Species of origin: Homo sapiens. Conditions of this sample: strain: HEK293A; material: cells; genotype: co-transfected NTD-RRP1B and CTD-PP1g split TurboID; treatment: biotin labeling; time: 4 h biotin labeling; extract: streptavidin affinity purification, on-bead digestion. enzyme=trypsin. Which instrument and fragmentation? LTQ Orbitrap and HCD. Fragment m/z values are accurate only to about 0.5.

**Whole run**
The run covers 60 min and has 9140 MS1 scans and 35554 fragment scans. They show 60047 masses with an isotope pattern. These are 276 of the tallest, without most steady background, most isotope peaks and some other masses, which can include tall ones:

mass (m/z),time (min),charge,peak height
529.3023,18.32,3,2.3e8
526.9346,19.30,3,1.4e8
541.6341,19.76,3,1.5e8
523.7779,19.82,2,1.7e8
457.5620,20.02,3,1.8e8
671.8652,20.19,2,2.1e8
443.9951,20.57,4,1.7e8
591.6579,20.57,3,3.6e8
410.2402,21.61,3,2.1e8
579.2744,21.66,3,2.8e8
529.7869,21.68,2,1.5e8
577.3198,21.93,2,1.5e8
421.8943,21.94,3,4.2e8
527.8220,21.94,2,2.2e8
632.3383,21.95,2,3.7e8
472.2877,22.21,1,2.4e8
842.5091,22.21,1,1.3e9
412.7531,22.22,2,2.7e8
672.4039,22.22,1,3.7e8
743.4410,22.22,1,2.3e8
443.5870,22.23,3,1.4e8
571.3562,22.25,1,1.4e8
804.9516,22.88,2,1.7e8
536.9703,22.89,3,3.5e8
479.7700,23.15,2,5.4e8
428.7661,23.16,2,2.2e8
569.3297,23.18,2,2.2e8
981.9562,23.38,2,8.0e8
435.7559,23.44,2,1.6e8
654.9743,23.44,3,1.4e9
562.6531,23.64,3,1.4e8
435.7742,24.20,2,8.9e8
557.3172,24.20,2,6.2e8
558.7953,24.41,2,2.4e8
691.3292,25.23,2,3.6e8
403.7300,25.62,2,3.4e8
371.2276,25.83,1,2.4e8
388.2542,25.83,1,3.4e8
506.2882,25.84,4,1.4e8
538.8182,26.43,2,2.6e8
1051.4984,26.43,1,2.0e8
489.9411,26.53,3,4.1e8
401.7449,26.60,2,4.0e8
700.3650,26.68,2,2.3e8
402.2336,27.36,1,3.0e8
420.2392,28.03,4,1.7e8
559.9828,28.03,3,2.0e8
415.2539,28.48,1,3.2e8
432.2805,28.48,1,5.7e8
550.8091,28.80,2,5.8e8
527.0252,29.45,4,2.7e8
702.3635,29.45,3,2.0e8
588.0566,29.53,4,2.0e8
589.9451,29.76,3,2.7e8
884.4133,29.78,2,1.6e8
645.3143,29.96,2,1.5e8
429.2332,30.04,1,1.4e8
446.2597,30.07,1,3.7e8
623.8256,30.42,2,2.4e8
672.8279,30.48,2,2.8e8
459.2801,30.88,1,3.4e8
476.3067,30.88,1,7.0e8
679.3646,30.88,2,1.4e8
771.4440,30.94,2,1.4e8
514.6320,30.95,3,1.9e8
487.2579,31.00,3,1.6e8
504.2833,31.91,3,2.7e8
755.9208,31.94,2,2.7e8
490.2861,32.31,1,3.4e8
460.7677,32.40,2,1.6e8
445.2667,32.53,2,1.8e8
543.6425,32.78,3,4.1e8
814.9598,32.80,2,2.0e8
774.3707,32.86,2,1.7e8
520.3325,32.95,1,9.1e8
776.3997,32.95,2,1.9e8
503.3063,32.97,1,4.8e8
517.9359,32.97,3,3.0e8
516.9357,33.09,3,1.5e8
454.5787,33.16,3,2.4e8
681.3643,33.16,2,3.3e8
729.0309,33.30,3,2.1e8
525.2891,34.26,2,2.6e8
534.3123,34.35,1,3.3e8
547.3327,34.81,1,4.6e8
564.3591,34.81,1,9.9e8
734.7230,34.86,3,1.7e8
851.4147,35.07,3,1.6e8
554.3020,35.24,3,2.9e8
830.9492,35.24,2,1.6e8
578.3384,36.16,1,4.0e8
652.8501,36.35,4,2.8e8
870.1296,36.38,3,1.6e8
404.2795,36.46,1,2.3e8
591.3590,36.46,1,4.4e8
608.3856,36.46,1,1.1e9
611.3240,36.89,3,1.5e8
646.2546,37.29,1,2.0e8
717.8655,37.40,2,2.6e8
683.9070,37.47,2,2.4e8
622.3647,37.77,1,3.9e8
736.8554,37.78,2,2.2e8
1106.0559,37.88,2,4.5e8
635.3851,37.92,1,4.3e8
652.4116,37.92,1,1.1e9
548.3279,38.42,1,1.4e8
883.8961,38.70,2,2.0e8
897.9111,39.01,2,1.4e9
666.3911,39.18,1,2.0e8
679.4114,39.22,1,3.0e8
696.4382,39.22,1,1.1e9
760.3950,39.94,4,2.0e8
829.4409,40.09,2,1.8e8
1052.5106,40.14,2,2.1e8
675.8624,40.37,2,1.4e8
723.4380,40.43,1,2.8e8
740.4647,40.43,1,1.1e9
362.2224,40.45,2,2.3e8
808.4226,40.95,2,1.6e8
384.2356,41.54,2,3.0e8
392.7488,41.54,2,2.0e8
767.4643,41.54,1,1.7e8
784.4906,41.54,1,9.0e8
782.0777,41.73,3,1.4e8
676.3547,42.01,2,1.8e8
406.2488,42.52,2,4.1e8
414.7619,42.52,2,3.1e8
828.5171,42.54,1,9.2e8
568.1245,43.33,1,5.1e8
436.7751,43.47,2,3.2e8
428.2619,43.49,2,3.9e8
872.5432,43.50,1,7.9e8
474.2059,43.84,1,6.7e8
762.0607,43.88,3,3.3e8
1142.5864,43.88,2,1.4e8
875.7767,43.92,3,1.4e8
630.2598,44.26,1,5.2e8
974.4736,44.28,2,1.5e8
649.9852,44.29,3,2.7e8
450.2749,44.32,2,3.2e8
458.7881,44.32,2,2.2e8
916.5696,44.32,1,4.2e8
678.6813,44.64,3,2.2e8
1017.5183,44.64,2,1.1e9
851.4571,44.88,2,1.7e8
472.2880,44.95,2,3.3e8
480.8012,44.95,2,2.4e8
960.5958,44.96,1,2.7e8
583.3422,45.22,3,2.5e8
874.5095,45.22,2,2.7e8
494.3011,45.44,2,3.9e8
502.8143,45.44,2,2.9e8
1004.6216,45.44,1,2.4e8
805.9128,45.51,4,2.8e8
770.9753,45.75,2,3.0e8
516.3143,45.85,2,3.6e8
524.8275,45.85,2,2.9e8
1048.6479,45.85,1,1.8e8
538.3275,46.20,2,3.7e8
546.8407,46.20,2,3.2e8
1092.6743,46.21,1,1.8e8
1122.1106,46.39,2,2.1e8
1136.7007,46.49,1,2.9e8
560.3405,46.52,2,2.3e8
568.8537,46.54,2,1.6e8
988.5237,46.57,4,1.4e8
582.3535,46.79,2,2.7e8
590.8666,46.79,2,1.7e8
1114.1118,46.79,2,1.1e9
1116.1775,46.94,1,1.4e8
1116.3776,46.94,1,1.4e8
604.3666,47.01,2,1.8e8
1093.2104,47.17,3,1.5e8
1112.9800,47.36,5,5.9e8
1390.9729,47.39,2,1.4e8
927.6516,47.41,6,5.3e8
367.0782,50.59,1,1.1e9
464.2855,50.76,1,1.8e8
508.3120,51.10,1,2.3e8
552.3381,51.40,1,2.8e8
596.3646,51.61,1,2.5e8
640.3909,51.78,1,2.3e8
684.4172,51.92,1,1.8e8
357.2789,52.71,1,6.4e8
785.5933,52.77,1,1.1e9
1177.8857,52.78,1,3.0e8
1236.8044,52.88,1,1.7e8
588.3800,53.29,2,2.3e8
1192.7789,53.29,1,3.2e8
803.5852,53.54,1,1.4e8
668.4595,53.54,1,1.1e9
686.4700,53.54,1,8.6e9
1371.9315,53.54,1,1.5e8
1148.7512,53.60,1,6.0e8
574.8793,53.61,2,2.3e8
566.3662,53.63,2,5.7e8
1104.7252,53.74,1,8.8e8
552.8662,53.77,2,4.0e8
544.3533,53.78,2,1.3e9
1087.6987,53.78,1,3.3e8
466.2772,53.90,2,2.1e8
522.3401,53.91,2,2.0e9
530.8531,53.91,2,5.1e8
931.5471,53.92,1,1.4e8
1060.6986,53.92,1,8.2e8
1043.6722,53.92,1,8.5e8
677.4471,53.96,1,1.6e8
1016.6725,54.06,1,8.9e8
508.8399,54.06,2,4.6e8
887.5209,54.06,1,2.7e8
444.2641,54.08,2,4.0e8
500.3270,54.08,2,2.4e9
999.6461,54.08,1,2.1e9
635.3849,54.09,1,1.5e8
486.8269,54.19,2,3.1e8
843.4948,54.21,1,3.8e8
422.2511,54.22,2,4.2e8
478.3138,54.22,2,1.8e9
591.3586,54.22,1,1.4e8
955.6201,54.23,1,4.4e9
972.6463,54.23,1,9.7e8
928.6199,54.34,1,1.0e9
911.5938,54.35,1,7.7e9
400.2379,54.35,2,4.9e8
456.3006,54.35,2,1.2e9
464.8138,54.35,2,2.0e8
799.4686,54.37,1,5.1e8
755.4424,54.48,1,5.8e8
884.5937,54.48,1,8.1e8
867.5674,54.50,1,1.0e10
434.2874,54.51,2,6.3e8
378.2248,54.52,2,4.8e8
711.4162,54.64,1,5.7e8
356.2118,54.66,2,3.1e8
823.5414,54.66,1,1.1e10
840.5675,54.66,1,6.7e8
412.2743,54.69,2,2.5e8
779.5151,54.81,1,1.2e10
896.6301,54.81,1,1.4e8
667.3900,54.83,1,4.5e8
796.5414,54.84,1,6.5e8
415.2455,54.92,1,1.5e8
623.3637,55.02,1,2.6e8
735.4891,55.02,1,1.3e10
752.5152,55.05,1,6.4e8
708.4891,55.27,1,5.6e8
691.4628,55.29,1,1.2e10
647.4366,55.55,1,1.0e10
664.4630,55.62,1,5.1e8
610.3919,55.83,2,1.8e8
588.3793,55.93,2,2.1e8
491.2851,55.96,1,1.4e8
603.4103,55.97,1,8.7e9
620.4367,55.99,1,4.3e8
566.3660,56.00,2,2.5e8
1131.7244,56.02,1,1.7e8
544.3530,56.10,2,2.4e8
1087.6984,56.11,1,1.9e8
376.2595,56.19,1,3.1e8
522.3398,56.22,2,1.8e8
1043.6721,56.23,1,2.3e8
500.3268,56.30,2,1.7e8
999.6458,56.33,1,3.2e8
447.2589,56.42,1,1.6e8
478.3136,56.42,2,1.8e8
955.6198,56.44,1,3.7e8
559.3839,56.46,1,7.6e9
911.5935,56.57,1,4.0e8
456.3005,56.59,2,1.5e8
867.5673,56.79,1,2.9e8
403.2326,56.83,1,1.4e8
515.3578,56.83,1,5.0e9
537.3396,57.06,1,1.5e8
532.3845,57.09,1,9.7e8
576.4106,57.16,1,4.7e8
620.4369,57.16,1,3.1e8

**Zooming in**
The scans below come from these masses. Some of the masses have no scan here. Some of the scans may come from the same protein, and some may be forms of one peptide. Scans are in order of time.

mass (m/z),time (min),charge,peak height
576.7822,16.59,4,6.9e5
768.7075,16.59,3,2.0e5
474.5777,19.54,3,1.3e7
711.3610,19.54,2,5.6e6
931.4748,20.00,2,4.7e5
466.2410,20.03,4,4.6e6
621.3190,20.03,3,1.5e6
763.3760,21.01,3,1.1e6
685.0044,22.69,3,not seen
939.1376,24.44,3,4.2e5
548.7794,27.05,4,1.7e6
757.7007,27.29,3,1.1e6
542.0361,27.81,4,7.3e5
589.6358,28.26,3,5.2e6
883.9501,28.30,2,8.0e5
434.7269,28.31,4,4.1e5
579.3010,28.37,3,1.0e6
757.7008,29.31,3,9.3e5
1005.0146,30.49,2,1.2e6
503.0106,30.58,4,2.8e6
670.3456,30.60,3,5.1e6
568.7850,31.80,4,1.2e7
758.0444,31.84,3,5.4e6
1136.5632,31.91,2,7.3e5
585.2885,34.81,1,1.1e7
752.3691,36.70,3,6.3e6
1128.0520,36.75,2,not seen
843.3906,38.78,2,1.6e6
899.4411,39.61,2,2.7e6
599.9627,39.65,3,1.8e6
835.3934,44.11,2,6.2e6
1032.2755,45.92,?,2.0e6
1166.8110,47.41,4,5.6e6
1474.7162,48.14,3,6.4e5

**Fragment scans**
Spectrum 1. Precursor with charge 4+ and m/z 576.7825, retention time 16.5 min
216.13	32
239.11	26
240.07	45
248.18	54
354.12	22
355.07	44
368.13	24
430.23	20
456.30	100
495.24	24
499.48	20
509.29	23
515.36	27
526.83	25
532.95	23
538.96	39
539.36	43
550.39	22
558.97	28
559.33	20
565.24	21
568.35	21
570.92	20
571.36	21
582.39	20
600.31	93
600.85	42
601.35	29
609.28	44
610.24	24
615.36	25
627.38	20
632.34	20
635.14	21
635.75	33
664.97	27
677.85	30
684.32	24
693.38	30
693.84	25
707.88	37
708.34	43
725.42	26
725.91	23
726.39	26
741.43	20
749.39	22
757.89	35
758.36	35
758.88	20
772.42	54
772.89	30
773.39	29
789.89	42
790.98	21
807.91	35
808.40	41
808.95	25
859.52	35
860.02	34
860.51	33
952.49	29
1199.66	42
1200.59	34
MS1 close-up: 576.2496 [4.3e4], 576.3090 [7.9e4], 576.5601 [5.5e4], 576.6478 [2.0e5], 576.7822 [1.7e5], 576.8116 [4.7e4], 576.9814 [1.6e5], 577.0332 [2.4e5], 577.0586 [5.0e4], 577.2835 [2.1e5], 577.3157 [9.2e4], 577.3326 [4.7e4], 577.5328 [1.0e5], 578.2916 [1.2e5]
Rank 1: QQQQNVEDAM[Oxidation]KEM[Oxidation]QKPLAR (confidence 99%)
Fragment assignments: b2-H2O at 239.11, b3-NH3 at 368.13, y7(2+) at 430.23, y4 at 456.30, b4-H2O or y8(2+) at 495.24, y9(2+) at 558.97, b5-H2O at 609.28, b5 at 627.38, y10(2+) at 632.34, b6-H2O at 708.34, y12(2+) at 725.42, b6 at 726.39, y13(2+) at 789.89, y7 at 859.52, b8-H2O at 952.49

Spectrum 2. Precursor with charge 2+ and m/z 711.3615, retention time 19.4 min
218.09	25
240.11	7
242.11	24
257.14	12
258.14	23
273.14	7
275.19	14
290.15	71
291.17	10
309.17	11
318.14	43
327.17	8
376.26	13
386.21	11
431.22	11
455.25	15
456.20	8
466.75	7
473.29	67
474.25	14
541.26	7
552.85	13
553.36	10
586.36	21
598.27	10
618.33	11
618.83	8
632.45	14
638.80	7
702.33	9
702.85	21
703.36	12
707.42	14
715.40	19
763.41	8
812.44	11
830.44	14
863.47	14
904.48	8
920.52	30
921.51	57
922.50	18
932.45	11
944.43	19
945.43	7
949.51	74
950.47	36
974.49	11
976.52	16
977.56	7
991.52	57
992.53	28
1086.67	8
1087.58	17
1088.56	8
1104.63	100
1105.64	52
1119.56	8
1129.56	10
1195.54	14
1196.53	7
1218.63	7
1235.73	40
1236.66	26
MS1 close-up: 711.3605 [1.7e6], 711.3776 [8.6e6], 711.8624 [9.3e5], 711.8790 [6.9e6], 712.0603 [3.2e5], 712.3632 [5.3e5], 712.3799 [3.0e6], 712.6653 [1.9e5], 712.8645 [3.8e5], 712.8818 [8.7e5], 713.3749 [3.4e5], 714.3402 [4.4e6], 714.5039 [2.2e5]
Rank 1: LLGGHNEDLPSNR (confidence 95%)
Fragment assignments: y3 at 376.26, y4-H2O at 455.25, y4 at 473.29, y4 13C at 474.25, y9(2+) at 541.26, y5 at 586.36, y11(2+) at 598.27, precursor-H2O(2+) at 702.33, b7-H2O at 703.36, y7-H2O at 812.44, y7 at 830.44, b9-NH3 at 932.45, y8 at 944.43, y8 13C at 945.43, b9 at 949.51, b9 13C at 950.47, y11 at 1195.54, y11 13C at 1196.53

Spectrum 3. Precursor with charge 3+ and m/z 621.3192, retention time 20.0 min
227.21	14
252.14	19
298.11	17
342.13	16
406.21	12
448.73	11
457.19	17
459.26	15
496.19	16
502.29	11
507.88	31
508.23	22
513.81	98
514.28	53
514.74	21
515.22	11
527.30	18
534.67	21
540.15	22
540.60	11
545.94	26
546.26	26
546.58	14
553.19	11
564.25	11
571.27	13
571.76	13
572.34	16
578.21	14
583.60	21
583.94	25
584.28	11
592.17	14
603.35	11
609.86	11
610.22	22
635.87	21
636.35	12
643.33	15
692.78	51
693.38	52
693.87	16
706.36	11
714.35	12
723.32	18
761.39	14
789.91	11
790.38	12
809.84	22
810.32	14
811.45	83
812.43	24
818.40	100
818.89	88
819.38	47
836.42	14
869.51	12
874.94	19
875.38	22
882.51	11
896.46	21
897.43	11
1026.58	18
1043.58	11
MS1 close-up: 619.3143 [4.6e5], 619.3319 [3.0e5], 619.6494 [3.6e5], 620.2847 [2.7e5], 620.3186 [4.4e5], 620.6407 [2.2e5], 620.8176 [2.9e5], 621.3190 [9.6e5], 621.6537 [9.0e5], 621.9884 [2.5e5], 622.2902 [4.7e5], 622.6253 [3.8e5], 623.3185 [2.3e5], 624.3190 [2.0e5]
Relative to scan 2, this peptide measures about 440.23 Da heavier. Shifted by that mass, divided by the ion's charge: scan 2's y5 to 1026.58 (y8 here), y9(2+) to 761.39 (y12(2+) here), y11(2+) to 818.40 (y14(2+) here).
Rank 1: LLGGHNEDLPSNRHFR (confidence 99%)
Fragment assignments: b2 at 227.21, y3 at 459.26, y12(3+) at 507.88, y8(2+) at 513.81, y9(2+) at 571.27, y10(2+) at 635.87, y11(2+) at 692.78, y12(2+) at 761.39, y13(2+) at 789.91, y14(2+) at 818.40, b8 at 836.42, y15(2+) at 874.94, y7-NH3 at 896.46, y7-NH3 13C at 897.43, y8 at 1026.58

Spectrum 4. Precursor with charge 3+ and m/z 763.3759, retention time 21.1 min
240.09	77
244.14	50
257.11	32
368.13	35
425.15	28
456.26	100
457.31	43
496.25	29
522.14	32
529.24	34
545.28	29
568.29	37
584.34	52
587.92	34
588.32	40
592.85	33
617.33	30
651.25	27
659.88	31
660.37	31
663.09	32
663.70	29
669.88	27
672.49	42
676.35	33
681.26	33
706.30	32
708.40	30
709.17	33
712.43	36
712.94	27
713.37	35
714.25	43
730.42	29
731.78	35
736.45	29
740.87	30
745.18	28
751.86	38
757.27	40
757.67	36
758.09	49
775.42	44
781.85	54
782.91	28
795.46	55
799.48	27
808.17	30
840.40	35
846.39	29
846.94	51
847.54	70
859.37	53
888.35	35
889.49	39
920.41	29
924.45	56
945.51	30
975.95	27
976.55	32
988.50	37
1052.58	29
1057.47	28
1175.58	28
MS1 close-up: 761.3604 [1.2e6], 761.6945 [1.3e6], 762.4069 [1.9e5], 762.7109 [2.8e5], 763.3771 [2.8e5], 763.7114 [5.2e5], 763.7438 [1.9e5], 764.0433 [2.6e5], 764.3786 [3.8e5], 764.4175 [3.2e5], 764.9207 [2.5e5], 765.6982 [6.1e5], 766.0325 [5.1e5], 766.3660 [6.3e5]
Relative to scan 1, this peptide measures about 16.00 Da lighter. Shared peaks include scan 1's y4 and y7. Shifted by that mass, divided by the ion's charge: that scan's y13(2+) to 781.85.
Rank 1: QQQQNVEDAMKEM[Oxidation]QKPLAR (confidence 95%)
Fragment assignments: b2 at 257.11, y4 at 456.26, b4-NH3 at 496.25, y5 at 584.34, y15(3+) at 592.85, y11(2+) at 659.88, b6-H2O or y12-H2O(2+) at 708.40, y6 at 712.43, precursor-H2O(3+) at 757.67, y13(2+) at 781.85, y7 at 859.37, y15(2+) at 888.35, y8 at 988.50, b18(2+) at 1057.47

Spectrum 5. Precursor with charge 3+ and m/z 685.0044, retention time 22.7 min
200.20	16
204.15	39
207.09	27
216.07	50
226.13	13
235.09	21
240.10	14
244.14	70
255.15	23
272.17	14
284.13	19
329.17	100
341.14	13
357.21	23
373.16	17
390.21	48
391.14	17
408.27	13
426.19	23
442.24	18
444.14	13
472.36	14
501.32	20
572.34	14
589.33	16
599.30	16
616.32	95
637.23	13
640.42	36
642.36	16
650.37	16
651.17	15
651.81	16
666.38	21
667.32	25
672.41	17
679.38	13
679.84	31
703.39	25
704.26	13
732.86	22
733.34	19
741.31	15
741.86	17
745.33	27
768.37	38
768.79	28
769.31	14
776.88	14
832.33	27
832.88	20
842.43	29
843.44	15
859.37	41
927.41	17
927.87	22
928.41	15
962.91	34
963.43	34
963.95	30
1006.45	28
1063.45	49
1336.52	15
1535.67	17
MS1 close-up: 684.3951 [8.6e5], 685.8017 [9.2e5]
Rank 1: KAEKDSERDELYAQWGK (confidence 99%)
Fragment assignments: b2 at 200.20, y2 at 204.15, b3 at 329.17, y3-NH3 at 373.16, y3 at 390.21, y3 13C at 391.14, y4-NH3 at 501.32, b5 at 572.34, y5 at 589.33, b11(2+) at 651.81, precursor-H2O(3+) at 679.38, y12(2+) at 741.31, b13(2+) at 768.37, b14(2+) at 832.33, y15(2+) at 927.87, y16(2+) at 962.91, b13 at 1535.67

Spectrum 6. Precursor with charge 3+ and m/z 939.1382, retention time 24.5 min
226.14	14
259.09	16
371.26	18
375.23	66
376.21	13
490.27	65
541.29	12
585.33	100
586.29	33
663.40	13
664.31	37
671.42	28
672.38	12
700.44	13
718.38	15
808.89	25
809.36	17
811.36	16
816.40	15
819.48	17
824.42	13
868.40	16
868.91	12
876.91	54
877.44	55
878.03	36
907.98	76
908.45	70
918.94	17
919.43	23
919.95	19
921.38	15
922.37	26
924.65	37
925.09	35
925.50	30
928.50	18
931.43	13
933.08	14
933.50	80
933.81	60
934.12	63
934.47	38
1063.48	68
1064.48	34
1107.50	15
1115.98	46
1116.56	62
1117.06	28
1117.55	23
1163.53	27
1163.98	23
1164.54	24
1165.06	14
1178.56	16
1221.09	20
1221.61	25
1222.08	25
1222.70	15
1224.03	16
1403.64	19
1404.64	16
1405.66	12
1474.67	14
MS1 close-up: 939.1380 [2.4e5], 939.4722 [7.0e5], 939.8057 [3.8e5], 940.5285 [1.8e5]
Rank 1: TIRVDHVSNYRAPKDSEEIDDVTR (confidence 90%)
Fragment assignments: y2-NH3 at 259.09, b3 at 371.26, y3 at 375.23, y3 13C at 376.21, y4 at 490.27, b5 at 585.33, b5 13C at 586.29, b11(2+) at 671.42, y6-H2O or b18(3+) at 700.44, y6 at 718.38, b14(2+) at 819.48, b15(2+) at 877.44, b8 at 908.45, precursor-H2O(3+) at 933.50, y9 at 1063.48, y9 13C at 1064.48, y19(2+) at 1115.98, b20(2+) at 1163.53, y10 at 1178.56, b21(2+) at 1221.09, y12 at 1403.64, y12 13C at 1404.64, y13 at 1474.67

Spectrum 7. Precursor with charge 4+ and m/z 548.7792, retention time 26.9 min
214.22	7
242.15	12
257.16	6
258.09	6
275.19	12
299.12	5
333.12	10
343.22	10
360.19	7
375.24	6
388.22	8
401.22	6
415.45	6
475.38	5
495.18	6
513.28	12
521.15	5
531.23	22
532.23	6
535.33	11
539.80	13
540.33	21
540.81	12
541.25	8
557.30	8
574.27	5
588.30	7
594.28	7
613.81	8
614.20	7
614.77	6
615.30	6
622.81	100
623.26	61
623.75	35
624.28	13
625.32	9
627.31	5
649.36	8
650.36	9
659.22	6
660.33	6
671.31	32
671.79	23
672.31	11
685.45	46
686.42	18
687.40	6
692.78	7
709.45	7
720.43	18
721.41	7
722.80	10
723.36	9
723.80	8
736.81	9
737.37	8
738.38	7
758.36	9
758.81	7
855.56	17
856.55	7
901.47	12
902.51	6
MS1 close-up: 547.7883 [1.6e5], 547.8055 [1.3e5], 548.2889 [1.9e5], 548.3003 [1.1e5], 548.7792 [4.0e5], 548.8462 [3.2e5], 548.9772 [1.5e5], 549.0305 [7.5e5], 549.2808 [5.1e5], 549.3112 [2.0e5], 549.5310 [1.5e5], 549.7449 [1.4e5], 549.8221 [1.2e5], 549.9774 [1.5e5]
Rank 1: MLREQEREGDPMANFIKK (confidence 99%)
Fragment assignments: y2 at 275.19, y3 at 388.22, b3 at 401.22, b4-NH3 at 513.28, y4 at 535.33, b10-H2O(2+) at 613.81, b10(2+) at 622.81, y5 at 649.36, b11(2+) at 671.31, y6 at 720.43, y6 13C at 721.41, b12(2+) at 736.81

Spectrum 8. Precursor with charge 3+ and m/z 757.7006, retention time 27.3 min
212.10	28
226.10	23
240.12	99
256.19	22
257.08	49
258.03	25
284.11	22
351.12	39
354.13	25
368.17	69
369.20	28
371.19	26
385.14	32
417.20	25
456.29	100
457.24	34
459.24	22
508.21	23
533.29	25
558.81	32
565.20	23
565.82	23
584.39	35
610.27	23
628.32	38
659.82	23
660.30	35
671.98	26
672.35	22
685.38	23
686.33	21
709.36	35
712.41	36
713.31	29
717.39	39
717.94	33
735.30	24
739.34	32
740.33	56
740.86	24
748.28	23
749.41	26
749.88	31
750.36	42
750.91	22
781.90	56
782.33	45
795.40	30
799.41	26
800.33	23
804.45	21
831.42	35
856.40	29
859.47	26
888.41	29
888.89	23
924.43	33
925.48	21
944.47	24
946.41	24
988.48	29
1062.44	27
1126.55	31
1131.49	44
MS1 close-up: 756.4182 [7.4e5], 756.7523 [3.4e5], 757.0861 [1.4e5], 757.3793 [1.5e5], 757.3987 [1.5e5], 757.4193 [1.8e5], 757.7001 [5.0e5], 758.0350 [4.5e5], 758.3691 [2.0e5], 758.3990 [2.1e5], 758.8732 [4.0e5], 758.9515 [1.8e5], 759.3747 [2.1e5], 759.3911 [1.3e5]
Against scan 4, this peptide measures about 17.03 Da lighter. Recurring here: scan 4's y4, y5, y6, y7, y8, y11(2+), y13(2+) and y15(2+). Shifted by that mass: that scan's b2 to 240.12.
Rank 1: [Gln->pyro-Glu]-QQQQNVEDAMKEM[Oxidation]QKPLAR (confidence 98%)
Fragment assignments: a2 at 212.10, b2 at 240.12, b3-NH3 at 351.12, b3 at 368.17, y4 at 456.29, y4 13C at 457.24, y9(2+) at 558.81, y5 at 584.39, b5 at 610.27, y11(2+) at 660.30, b6 at 709.36, y6 at 712.41, y12(2+) at 717.39, y13(2+) at 781.90, y14(2+) at 831.42, y7 at 859.47, y15(2+) at 888.41, y8 at 988.48

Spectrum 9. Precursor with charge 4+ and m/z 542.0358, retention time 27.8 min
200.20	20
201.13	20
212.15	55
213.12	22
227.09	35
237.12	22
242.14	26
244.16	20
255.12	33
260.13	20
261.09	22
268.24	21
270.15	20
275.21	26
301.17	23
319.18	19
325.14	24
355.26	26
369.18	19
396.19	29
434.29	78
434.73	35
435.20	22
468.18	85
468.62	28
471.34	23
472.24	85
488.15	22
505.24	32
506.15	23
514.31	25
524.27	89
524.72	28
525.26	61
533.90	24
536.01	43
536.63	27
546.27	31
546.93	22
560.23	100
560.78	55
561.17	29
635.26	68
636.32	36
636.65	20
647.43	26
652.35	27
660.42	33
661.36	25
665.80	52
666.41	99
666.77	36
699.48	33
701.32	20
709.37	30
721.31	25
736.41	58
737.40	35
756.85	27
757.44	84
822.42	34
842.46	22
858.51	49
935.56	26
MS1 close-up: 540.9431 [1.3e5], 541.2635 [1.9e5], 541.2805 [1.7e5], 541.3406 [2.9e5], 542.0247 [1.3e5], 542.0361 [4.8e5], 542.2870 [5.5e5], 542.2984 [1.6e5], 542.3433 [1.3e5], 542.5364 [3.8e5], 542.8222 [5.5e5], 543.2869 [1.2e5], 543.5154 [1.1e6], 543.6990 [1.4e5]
Rank 1: RARHDSPDLAPNVTYSLPR (confidence 99%)
Fragment assignments: a2 at 200.20, b4(2+) at 261.09, b8(2+) at 468.18, y4 at 472.24, y9(2+) at 524.27, b9(2+) at 524.72, b10(2+) at 560.23, y5 at 635.26, b12(2+) at 665.80, y6 at 736.41, y6 13C at 737.40, b8 at 935.56

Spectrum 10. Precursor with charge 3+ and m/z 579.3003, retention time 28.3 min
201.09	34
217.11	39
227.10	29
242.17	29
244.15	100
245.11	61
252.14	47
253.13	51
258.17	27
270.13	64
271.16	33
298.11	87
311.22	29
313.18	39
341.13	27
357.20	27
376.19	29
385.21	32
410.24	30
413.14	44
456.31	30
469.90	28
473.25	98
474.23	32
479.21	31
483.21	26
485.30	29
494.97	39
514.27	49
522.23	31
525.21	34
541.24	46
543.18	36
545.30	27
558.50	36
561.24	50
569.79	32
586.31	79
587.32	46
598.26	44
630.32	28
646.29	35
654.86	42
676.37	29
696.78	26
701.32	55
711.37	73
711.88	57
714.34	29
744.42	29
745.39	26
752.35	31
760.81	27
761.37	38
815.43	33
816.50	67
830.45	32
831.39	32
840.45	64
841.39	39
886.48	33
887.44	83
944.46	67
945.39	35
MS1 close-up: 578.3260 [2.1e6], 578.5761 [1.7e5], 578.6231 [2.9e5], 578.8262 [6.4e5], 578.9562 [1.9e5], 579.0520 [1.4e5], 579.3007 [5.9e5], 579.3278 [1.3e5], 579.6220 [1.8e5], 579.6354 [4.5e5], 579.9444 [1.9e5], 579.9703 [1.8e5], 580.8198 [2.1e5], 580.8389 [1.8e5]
Compared with scan 2, this peptide measures about 314.17 Da heavier. Shared peaks include that scan's y3, y4, y5, y7 and y8.
Rank 1: WKLLGGHNEDLPSNR (confidence 99%)
Fragment assignments: y3 at 376.19, b3-H2O at 410.24, y4 at 473.25, y4 13C at 474.23, b13(3+) at 483.21, y9(2+) or b4 at 541.24, y10(2+) at 569.79, y5 at 586.31, y11(2+) or b5 at 598.26, y12(2+) at 654.86, y6 at 701.32, y13(2+) at 711.37, y7 at 830.45, y8 at 944.46, y8 13C at 945.39

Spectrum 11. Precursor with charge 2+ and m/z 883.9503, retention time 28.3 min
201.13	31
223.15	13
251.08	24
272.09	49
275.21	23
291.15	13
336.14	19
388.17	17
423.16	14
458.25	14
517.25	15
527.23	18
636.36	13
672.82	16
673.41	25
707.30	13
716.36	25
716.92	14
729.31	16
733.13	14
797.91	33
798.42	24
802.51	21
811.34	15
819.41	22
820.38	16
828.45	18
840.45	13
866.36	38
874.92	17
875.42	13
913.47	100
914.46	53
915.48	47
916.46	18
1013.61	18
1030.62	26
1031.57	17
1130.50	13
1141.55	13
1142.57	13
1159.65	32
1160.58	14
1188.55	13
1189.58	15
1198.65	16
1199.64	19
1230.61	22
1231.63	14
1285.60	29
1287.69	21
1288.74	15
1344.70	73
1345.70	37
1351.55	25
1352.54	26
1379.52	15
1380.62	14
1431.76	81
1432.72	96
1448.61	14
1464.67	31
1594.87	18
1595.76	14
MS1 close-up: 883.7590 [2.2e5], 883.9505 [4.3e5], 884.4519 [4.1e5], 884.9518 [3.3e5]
Rank 1: TAYSGGAEDLERELKK (confidence 99%)
Fragment assignments: y2 at 275.21, b3 at 336.14, y3 at 388.17, b4 at 423.16, y4 at 517.25, y12(2+) at 672.82, y5 at 673.41, y13(2+) at 716.36, y14(2+) at 797.91, y6 at 802.51, precursor-H2O(2+) at 874.92, y8 at 1030.62, y8 13C at 1031.57, y9-NH3 at 1142.57, y9 at 1159.65, y9 13C at 1160.58, y10 at 1230.61, y10 13C at 1231.63, y11 at 1287.69, y11 13C at 1288.74, y12 at 1344.70, y12 13C at 1345.70, b13 at 1379.52, b13 13C at 1380.62, y13 at 1431.76, y14 at 1594.87, y14 13C at 1595.76

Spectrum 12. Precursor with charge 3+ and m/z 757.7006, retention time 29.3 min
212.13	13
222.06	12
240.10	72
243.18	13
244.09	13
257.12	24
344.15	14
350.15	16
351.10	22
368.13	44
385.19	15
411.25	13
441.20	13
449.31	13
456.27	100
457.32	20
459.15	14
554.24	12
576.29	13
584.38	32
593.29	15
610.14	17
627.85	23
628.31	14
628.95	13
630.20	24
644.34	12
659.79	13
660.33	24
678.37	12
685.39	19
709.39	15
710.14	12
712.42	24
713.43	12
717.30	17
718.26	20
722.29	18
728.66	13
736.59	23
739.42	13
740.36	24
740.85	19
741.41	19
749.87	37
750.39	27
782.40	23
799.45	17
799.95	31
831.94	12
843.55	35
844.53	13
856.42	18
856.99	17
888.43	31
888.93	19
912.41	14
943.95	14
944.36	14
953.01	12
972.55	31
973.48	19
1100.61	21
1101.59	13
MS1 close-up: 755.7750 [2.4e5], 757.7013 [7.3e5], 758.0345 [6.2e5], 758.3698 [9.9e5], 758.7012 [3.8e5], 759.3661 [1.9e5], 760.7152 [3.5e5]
The same precursor as scan 8, but 2 min later. A modification may sit on another residue here, which would move the fragments between the two sites. Recurring here: that scan's b3, b6, y4, y5, y6, y11(2+), y12(2+) and y15(2+).
Rank 1: [Gln->pyro-Glu]-QQQQNVEDAM[Oxidation]KEMQKPLAR (confidence 99%)
Fragment assignments: a2 at 212.13, b2-H2O at 222.06, b2 at 240.10, b3-H2O at 350.15, b3-NH3 at 351.10, b3 at 368.13, y4 at 456.27, y4 13C at 457.32, y5 at 584.38, y11(2+) at 660.33, b6 at 709.39, y6 at 712.42, y6 13C at 713.43, y12(2+) at 717.30, y7 at 843.55, y15(2+) at 888.43, y8 at 972.55, y8 13C at 973.48, y9 at 1100.61, y9 13C at 1101.59

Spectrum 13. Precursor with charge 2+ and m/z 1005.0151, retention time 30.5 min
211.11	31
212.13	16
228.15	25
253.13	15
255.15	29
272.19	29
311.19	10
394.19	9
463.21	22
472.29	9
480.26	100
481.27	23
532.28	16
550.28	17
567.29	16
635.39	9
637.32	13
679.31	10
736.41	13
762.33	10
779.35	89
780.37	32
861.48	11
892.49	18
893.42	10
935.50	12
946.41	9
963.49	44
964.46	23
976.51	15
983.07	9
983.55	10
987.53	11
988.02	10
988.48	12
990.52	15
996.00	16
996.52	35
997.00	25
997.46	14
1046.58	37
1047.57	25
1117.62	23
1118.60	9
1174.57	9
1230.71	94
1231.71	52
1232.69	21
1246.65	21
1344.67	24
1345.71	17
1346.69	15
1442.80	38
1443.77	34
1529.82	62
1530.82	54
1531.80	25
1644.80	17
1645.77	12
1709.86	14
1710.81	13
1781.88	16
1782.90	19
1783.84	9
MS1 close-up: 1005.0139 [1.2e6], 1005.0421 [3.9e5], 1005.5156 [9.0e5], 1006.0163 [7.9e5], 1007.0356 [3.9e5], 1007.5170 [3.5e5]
Relative to scan 9, this peptide measures about 156.10 Da lighter. The peaks in common include scan 9's y4, y5 and y6. Shifted by that mass: scan 9's b8 to 779.35 (b7 here).
Rank 1: ARHDSPDLAPNVTYSLPR (confidence 99%)
Fragment assignments: b2-NH3 at 211.11, b2 at 228.15, y2-NH3 at 255.15, y2 at 272.19, b4-NH3 at 463.21, y4 at 472.29, b4 at 480.26, b4 13C at 481.27, b5-NH3 at 550.28, b5 at 567.29, y5 at 635.39, b12(2+) at 637.32, y6 at 736.41, b7-NH3 at 762.33, b7 at 779.35, b7 13C at 780.37, b8 at 892.49, b8 13C at 893.42, a9 at 935.50, b9-NH3 at 946.41, b9 at 963.49, b9 13C at 964.46, precursor-H2O(2+) at 996.00, y9 at 1046.58, y9 13C at 1047.57, y10 at 1117.62, y10 13C at 1118.60, b11 at 1174.57, y11 at 1230.71, y11 13C at 1231.71, y12 at 1345.71, y12 13C at 1346.69, y13 at 1442.80, y13 13C at 1443.77, y14 at 1529.82, y14 13C at 1530.82, y15 at 1644.80, y15 13C at 1645.77, a16 at 1709.86, y16 at 1781.88, y16 13C at 1782.90

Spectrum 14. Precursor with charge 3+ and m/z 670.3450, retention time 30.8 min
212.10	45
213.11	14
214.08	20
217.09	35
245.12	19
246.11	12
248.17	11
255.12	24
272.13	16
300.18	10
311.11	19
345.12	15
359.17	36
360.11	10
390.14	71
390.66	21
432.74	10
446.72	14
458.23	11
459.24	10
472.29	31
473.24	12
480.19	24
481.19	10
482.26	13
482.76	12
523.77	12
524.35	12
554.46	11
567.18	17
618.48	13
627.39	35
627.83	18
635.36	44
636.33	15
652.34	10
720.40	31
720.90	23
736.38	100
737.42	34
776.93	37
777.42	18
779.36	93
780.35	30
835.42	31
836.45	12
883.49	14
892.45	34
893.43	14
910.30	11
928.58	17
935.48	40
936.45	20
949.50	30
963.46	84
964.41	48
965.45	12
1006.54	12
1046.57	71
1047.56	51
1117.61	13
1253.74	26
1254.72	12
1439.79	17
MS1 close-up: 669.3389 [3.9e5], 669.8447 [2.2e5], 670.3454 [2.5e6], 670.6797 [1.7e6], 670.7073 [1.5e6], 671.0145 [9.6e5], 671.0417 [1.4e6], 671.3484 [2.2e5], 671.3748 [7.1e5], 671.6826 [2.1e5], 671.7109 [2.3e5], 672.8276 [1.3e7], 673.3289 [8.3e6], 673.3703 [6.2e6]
The same neutral mass as scan 13, at another charge and at about the same time. Shared peaks include scan 13's b8, b9, y2, y4, y5, y6, y9 and y10.
Rank 1: ARHDSPDLAPNVTYSLPR (confidence 99%)
Fragment assignments: y2-NH3 at 255.12, y2 at 272.13, b7(2+) at 390.14, b8(2+) at 446.72, y4 at 472.29, y4 13C at 473.24, b4 at 480.19, b4 13C at 481.19, b9(2+) at 482.26, y9(2+) at 523.77, b5 at 567.18, y5 at 635.36, y6 at 736.38, y6 13C at 737.42, b7 at 779.36, b7 13C at 780.35, y7 at 835.42, y7 13C at 836.45, b8 at 892.45, b8 13C at 893.43, y8 at 949.50, b9 at 963.46, b9 13C at 964.41, y9 at 1046.57, y9 13C at 1047.56, y10 at 1117.61

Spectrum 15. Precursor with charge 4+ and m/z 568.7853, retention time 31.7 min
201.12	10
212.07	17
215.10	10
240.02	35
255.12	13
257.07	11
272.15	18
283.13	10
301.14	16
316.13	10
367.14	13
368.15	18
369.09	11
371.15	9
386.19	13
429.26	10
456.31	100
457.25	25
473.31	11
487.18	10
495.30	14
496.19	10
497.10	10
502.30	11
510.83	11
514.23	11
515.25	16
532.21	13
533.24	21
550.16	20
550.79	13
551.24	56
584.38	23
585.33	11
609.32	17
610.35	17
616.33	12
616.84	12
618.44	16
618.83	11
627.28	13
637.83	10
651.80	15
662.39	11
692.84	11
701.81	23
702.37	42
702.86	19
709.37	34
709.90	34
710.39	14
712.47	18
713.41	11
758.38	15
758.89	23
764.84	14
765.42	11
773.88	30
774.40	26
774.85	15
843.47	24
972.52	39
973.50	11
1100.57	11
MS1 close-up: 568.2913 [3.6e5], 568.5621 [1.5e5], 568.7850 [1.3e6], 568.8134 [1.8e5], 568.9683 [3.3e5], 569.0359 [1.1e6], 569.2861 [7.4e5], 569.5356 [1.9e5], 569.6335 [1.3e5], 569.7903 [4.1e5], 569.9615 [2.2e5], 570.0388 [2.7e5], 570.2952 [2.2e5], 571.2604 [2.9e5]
Against scan 4, the neutral mass is about 15.99 Da lighter. Recurring here: that scan's b2, y4, y5 and y6. Shifted by that mass, divided by the ion's charge: that scan's y7 to 843.47, y8 to 972.52, y11(2+) to 651.80, y13(2+) to 773.88.
Rank 1: QQQQNVEDAMKEMQKPLAR (confidence 99%)
Fragment assignments: b2-NH3 at 240.02, b2 at 257.07, b3-H2O at 367.14, b3-NH3 at 368.15, y4 at 456.31, y4 13C at 457.25, y9(2+) at 551.24, y5 at 584.38, y5 13C at 585.33, y10(2+) at 616.33, b5 at 627.28, y11(2+) at 651.80, y12(2+) at 709.37, y6 at 712.47, y13(2+) at 773.88, y7 at 843.47, y8 at 972.52, y8 13C at 973.50, y9 at 1100.57

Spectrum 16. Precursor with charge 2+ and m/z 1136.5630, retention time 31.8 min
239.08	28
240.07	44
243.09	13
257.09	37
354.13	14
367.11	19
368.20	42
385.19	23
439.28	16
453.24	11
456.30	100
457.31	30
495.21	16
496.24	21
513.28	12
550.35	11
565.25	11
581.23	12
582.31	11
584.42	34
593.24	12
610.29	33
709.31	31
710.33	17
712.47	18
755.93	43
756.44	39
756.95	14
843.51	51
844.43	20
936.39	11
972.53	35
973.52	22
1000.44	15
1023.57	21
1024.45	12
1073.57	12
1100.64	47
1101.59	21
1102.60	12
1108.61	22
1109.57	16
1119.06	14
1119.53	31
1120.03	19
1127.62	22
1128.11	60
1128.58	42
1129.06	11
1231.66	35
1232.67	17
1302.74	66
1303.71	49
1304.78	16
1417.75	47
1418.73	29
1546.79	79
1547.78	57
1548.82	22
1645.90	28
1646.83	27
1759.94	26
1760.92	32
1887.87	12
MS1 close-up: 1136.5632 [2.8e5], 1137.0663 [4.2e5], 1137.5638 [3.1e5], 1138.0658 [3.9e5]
The same neutral mass as scan 15, in a different charge state and at about the same time. The peaks in common include that scan's b2, y4, y5, y6, y7, y8 and y9.
Rank 1: QQQQNVEDAMKEMQKPLAR (confidence 99%)
Fragment assignments: b2-H2O at 239.08, b2-NH3 at 240.07, b2 at 257.09, b3-H2O at 367.11, b3-NH3 at 368.20, b3 at 385.19, y4-NH3 at 439.28, y4 at 456.30, y4 13C at 457.31, b4-H2O at 495.21, b4-NH3 at 496.24, b4 at 513.28, y5 at 584.42, b5-NH3 at 610.29, b6-NH3 or y12(2+) at 709.31, y6 at 712.47, y7 at 843.51, y7 13C at 844.43, y8 at 972.53, y8 13C at 973.52, y9 at 1100.64, y9 13C at 1101.59, precursor-H2O(2+) at 1127.62, y10 at 1231.66, y10 13C at 1232.67, y11 at 1302.74, y11 13C at 1303.71, y12 at 1417.75, y12 13C at 1418.73, y13 at 1546.79, y13 13C at 1547.78, y14 at 1645.90, y14 13C at 1646.83, y15 at 1759.94, y15 13C at 1760.92, y16 at 1887.87

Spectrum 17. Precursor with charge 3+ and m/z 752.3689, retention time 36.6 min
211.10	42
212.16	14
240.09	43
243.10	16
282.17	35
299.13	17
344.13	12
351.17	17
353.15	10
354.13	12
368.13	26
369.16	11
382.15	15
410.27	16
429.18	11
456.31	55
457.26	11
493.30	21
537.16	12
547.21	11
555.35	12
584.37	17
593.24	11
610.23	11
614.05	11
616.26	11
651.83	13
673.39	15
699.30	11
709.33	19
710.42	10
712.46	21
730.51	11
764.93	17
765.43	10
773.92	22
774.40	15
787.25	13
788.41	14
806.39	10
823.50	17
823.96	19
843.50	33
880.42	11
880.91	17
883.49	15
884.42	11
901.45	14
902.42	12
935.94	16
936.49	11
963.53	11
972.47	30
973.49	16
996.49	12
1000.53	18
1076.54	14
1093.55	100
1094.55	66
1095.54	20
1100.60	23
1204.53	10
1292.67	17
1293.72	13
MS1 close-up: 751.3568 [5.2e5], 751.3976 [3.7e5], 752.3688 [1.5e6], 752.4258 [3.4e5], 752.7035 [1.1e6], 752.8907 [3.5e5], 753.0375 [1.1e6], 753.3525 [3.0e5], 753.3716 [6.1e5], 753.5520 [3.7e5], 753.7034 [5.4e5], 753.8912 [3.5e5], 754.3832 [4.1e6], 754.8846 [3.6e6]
Against scan 8, the neutral mass is about 16.00 Da lighter. Recurring here: that scan's b2, b3, b5, y4, y5 and y6. Shifted by that mass, divided by the ion's charge: scan 8's y7 to 843.50, y8 to 972.47, y11(2+) to 651.83, y13(2+) to 773.92, y14(2+) to 823.50.
Rank 1: [Gln->pyro-Glu]-QQQQNVEDAMKEMQKPLAR (confidence 99%)
Fragment assignments: b2 at 240.09, b3-NH3 at 351.17, b3 at 368.13, y4 at 456.31, y4 13C at 457.26, y5 at 584.37, b5-NH3 at 593.24, b5 at 610.23, y10(2+) at 616.26, y11(2+) at 651.83, b6 or y12(2+) at 709.33, y6 at 712.46, y13(2+) at 773.92, y14(2+) at 823.50, y7 at 843.50, y15(2+) at 880.91, y8 at 972.47, y8 13C at 973.49, y9 at 1100.60

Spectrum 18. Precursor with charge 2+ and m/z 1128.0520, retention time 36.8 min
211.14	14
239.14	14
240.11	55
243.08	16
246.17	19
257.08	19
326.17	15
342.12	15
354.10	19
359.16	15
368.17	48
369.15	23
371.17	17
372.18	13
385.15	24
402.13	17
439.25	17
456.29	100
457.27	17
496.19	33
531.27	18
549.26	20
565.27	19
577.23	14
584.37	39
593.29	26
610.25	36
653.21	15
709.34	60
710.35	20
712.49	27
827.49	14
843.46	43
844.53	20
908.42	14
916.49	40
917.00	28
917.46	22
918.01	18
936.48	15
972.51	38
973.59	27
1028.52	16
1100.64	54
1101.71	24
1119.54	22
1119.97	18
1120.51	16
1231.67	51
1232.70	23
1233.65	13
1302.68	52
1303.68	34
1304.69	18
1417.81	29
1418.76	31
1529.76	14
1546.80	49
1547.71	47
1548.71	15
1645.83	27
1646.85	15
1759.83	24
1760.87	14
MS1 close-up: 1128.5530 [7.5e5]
Same neutral mass as scan 17, at another charge and at about the same time. The peaks in common include scan 17's b3, b5, y4, y5, y6, y7, y8 and y9.
Rank 1: [Gln->pyro-Glu]-QQQQNVEDAMKEMQKPLAR (confidence 99%)
Fragment assignments: b2 at 240.11, y2 at 246.17, y3-NH3 at 342.12, y3 at 359.16, b3 at 368.17, y4-NH3 at 439.25, y4 at 456.29, y4 13C at 457.27, b4 at 496.19, y5 at 584.37, b5-NH3 at 593.29, b5 at 610.25, b6 at 709.34, b6 13C at 710.35, y6 at 712.49, y7 at 843.46, y7 13C at 844.53, y8 at 972.51, y8 13C at 973.59, y9 at 1100.64, y9 13C at 1101.71, y10 at 1231.67, y10 13C at 1232.70, y11 at 1302.68, y11 13C at 1303.68, y12 at 1417.81, y12 13C at 1418.76, y13-NH3 at 1529.76, y13 at 1546.80, y13 13C at 1547.71, y14 at 1645.83, y14 13C at 1646.85, y15 at 1759.83, y15 13C at 1760.87

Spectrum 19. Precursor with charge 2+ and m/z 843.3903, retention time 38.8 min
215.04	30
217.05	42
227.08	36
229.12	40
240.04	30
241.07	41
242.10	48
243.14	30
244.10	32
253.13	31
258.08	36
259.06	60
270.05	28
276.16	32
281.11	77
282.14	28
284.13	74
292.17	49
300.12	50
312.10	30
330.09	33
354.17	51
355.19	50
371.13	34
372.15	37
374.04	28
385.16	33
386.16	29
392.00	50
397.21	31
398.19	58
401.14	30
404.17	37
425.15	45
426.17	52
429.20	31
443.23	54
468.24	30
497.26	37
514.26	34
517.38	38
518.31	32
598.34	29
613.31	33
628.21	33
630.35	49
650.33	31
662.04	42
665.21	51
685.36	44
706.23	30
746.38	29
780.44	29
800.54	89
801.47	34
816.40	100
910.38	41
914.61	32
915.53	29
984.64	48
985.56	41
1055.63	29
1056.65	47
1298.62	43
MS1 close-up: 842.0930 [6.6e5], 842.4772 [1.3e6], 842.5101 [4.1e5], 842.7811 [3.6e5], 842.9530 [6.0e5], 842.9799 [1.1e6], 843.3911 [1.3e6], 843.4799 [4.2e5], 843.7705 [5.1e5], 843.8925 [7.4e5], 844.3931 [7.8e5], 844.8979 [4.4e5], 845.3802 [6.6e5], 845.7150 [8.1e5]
Rank 1: AVEELAYKWSVEDM[Oxidation] (confidence 85%) / none of these (confidence 15%)
Fragment assignments: y2 at 281.11, b3 at 300.12, b4 at 429.20, b6 at 613.31, y7 at 910.38, y8-H2O at 1055.63

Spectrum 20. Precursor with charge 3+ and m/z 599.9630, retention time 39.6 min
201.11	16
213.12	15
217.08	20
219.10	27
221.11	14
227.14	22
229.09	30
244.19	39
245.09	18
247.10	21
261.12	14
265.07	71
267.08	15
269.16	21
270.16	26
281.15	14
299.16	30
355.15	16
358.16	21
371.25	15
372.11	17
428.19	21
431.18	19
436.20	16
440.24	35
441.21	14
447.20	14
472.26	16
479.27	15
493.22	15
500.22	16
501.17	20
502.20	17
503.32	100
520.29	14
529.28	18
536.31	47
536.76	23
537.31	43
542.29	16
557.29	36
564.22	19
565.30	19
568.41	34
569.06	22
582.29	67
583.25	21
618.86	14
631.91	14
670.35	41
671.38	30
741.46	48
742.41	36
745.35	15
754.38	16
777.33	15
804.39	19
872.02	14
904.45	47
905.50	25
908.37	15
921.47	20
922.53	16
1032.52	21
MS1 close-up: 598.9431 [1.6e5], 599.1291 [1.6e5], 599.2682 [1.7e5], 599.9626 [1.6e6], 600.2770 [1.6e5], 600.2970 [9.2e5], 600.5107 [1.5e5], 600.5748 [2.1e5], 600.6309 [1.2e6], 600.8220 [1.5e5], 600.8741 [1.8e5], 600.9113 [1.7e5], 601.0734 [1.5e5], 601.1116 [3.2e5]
Rank 1: KAVEELAYKWSVEDM (confidence 99%)
Fragment assignments: y2-H2O at 247.10, y2 at 265.07, b3-H2O at 281.15, b3 at 299.16, b7(2+) at 371.25, b4 at 428.19, y4 at 493.22, y8(2+) or a5 at 529.28, b5 at 557.29, b6 at 670.35, b7 at 741.46, b8 at 904.45, b8 13C at 905.50, b9 at 1032.52

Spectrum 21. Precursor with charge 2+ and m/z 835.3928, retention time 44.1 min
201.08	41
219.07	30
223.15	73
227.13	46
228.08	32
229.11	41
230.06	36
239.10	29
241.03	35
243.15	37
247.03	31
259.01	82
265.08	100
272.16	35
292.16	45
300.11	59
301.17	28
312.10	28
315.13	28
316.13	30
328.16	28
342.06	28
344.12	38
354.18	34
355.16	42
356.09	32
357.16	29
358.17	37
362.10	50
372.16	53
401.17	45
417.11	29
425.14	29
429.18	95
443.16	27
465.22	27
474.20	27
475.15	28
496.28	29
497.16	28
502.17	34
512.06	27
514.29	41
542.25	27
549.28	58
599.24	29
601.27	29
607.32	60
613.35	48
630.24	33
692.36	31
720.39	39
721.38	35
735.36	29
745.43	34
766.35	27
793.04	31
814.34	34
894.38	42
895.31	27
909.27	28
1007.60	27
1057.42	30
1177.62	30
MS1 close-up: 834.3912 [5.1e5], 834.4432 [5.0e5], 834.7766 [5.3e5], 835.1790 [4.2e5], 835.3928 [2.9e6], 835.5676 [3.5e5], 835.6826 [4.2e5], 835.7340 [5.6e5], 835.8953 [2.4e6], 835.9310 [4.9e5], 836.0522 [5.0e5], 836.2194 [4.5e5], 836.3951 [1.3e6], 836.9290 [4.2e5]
Compared with scan 19, this peptide measures about 16.00 Da lighter. The peaks in common include scan 19's b3, b4 and b6. Shifted by that mass: that scan's y2 to 265.08, y7 to 894.38.
Rank 1: AVEELAYKWSVEDM (confidence 98%)
Fragment assignments: y2 at 265.08, a3 at 272.16, b3 at 300.11, b4 at 429.18, y4-H2O at 475.15, a5 at 514.29, b5 at 542.25, b6 at 613.35, y6 at 766.35, y7 at 894.38, y7 13C at 895.31, y8 at 1057.42, b10 at 1177.62

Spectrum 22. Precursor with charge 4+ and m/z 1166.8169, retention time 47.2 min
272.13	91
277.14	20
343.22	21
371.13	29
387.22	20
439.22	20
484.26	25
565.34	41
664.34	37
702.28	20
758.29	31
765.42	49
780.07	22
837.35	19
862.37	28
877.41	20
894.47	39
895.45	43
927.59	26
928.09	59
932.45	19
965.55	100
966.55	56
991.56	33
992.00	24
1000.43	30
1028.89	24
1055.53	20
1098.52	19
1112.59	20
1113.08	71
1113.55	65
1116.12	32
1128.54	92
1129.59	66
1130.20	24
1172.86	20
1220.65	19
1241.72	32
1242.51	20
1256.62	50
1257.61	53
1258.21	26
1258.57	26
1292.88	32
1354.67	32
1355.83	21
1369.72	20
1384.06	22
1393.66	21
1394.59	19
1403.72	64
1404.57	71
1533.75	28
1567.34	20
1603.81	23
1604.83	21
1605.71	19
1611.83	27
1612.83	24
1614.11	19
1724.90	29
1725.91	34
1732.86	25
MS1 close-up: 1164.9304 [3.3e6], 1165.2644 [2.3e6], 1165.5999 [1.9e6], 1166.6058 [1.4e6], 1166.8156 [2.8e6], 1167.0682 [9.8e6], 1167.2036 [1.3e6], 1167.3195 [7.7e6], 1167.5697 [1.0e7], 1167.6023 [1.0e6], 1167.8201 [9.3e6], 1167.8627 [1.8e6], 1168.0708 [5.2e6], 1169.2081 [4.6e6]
Rank 1: TGLVLTDIQREQQELKEQDQETMAFEAEFQYAETVFRDK (confidence 99%)
Fragment assignments: b3 at 272.13, a4 at 343.22, b4 at 371.13, b5 at 484.26, y4 at 565.34, y5 at 664.34, y11(2+) at 702.28, y6 at 765.42, y7-NH3 at 877.41, y7 at 894.47, y22(3+) at 895.45, y8 at 965.55, y8 13C at 966.55, b17(2+) at 991.56, b18(2+) at 1055.53, b19(2+) at 1113.08, y9 at 1128.54, y9 13C at 1129.59, y20(2+) at 1220.65, b21(2+) at 1241.72, y10 at 1256.62, b32(3+) at 1257.61, b12 at 1354.67, b12 13C at 1355.83, b24(2+) at 1393.66, y11 at 1403.72, y13 at 1603.81, y13 13C at 1604.83, b14 at 1611.83, b14 13C at 1612.83, b15 at 1724.90, b15 13C at 1725.91, y14 at 1732.86

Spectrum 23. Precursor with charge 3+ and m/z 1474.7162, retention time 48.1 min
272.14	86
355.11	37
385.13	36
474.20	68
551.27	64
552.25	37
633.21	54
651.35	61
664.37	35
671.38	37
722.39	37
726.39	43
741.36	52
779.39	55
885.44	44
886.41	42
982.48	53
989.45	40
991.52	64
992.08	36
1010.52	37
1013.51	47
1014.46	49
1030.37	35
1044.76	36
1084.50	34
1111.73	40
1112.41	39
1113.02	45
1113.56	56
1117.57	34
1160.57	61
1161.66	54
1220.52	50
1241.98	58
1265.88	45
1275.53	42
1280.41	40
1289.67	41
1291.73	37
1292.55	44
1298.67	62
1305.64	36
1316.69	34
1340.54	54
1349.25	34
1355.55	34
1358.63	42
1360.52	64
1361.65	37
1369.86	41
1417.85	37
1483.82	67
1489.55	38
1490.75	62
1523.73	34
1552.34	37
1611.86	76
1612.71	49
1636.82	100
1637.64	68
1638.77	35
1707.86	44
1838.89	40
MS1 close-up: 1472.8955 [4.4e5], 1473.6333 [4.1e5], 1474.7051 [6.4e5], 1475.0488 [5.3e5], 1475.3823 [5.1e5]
Rank 1: TGLVLTDIQREQQELKEQDQETMAFEAEFQYAETVFR as its M+1 isotope (confidence 65%) / TGLVLTDIQREQ[Deamidated]QELKEQDQETMAFEAEFQYAETVFR (confidence 10%) / TGLVLTDIQ[Deamidated]REQQELKEQDQETMAFEAEFQYAETVFR (confidence 10%) / none of these (confidence 15%)
A deamidated peptide is hard to tell from a heavier isotope of the unmodified one.
Fragment assignments (top candidate): b3 at 272.14, y5 at 651.35, y6 at 722.39, y7 at 885.44, b17(2+) at 991.52, y8 at 1013.51, b19(2+) at 1113.56, y9 at 1160.57, y9 13C at 1161.66, y20(2+) at 1220.52, y10 at 1289.67, b22(2+) at 1292.55, y22(2+) at 1349.25, y11 at 1360.52, y11 13C at 1361.65, y12 at 1489.55, b14 at 1611.86, b14 13C at 1612.71, y13 at 1636.82, y13 13C at 1637.64, y14 at 1707.86, y15 at 1838.89

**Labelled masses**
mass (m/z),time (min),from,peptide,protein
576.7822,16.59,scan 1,QQQQNVEDAM[Oxidation]KEM[Oxidation]QKPLAR,BUD13
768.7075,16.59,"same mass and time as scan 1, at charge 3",QQQQNVEDAM[Oxidation]KEM[Oxidation]QKPLAR,BUD13
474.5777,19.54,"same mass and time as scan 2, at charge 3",LLGGHNEDLPSNR,BUD13
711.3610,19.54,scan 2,LLGGHNEDLPSNR,BUD13
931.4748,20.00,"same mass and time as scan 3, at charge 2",LLGGHNEDLPSNRHFR,BUD13
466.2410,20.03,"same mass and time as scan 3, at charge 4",LLGGHNEDLPSNRHFR,BUD13
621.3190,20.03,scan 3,LLGGHNEDLPSNRHFR,BUD13
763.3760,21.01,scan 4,QQQQNVEDAMKEM[Oxidation]QKPLAR,BUD13
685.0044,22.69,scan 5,KAEKDSERDELYAQWGK,BUD13
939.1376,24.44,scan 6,TIRVDHVSNYRAPKDSEEIDDVTR,RBMX2
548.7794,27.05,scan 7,MLREQEREGDPMANFIKK,BUD13
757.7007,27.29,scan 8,[Gln->pyro-Glu]-QQQQNVEDAMKEM[Oxidation]QKPLAR,BUD13
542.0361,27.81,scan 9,RARHDSPDLAPNVTYSLPR,BUD13
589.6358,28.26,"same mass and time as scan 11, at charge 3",TAYSGGAEDLERELKK,RBMX2
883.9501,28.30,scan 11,TAYSGGAEDLERELKK,RBMX2
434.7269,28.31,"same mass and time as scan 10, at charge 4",WKLLGGHNEDLPSNR,BUD13
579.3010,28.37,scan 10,WKLLGGHNEDLPSNR,BUD13
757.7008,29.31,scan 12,[Gln->pyro-Glu]-QQQQNVEDAM[Oxidation]KEMQKPLAR,BUD13
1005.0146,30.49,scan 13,ARHDSPDLAPNVTYSLPR,BUD13
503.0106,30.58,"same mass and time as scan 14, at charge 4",ARHDSPDLAPNVTYSLPR,BUD13
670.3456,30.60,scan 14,ARHDSPDLAPNVTYSLPR,BUD13
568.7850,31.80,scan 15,QQQQNVEDAMKEMQKPLAR,BUD13
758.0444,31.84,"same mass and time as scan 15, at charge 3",QQQQNVEDAMKEMQKPLAR,BUD13
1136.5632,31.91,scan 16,QQQQNVEDAMKEMQKPLAR,BUD13
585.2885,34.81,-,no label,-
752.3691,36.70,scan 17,[Gln->pyro-Glu]-QQQQNVEDAMKEMQKPLAR,BUD13
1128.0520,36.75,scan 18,[Gln->pyro-Glu]-QQQQNVEDAMKEMQKPLAR,BUD13
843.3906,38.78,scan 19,AVEELAYKWSVEDM[Oxidation],BUD13
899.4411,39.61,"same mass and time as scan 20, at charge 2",KAVEELAYKWSVEDM,BUD13
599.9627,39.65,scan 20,KAVEELAYKWSVEDM,BUD13
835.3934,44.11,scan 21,AVEELAYKWSVEDM,BUD13
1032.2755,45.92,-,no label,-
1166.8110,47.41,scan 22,TGLVLTDIQREQQELKEQDQETMAFEAEFQYAETVFRDK,BUD13
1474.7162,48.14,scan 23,TGLVLTDIQREQQELKEQDQETMAFEAEFQYAETVFR as its M+1 isotope (uncertain),BUD13

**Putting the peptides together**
- Scans 1, 2, 3, 4, 5, 7, 8, 9, 10, 12, 13, 14, 15, 16, 17, 18, 19, 20, 21, 22 and 23: 12 peptides of BUD13 homolog (BUD13, Q9BRD0). These scans cover residues 103-120, 266-284, 428-466, 483-499, 506-524, 534-551 and 605-619 of its 619 residues.
- Scans 6 and 11: 2 peptides of RNA-binding motif protein, X-linked 2 (RBMX2, Q9Y388). These scans cover residues 106-129 and 229-244 of its 322 residues.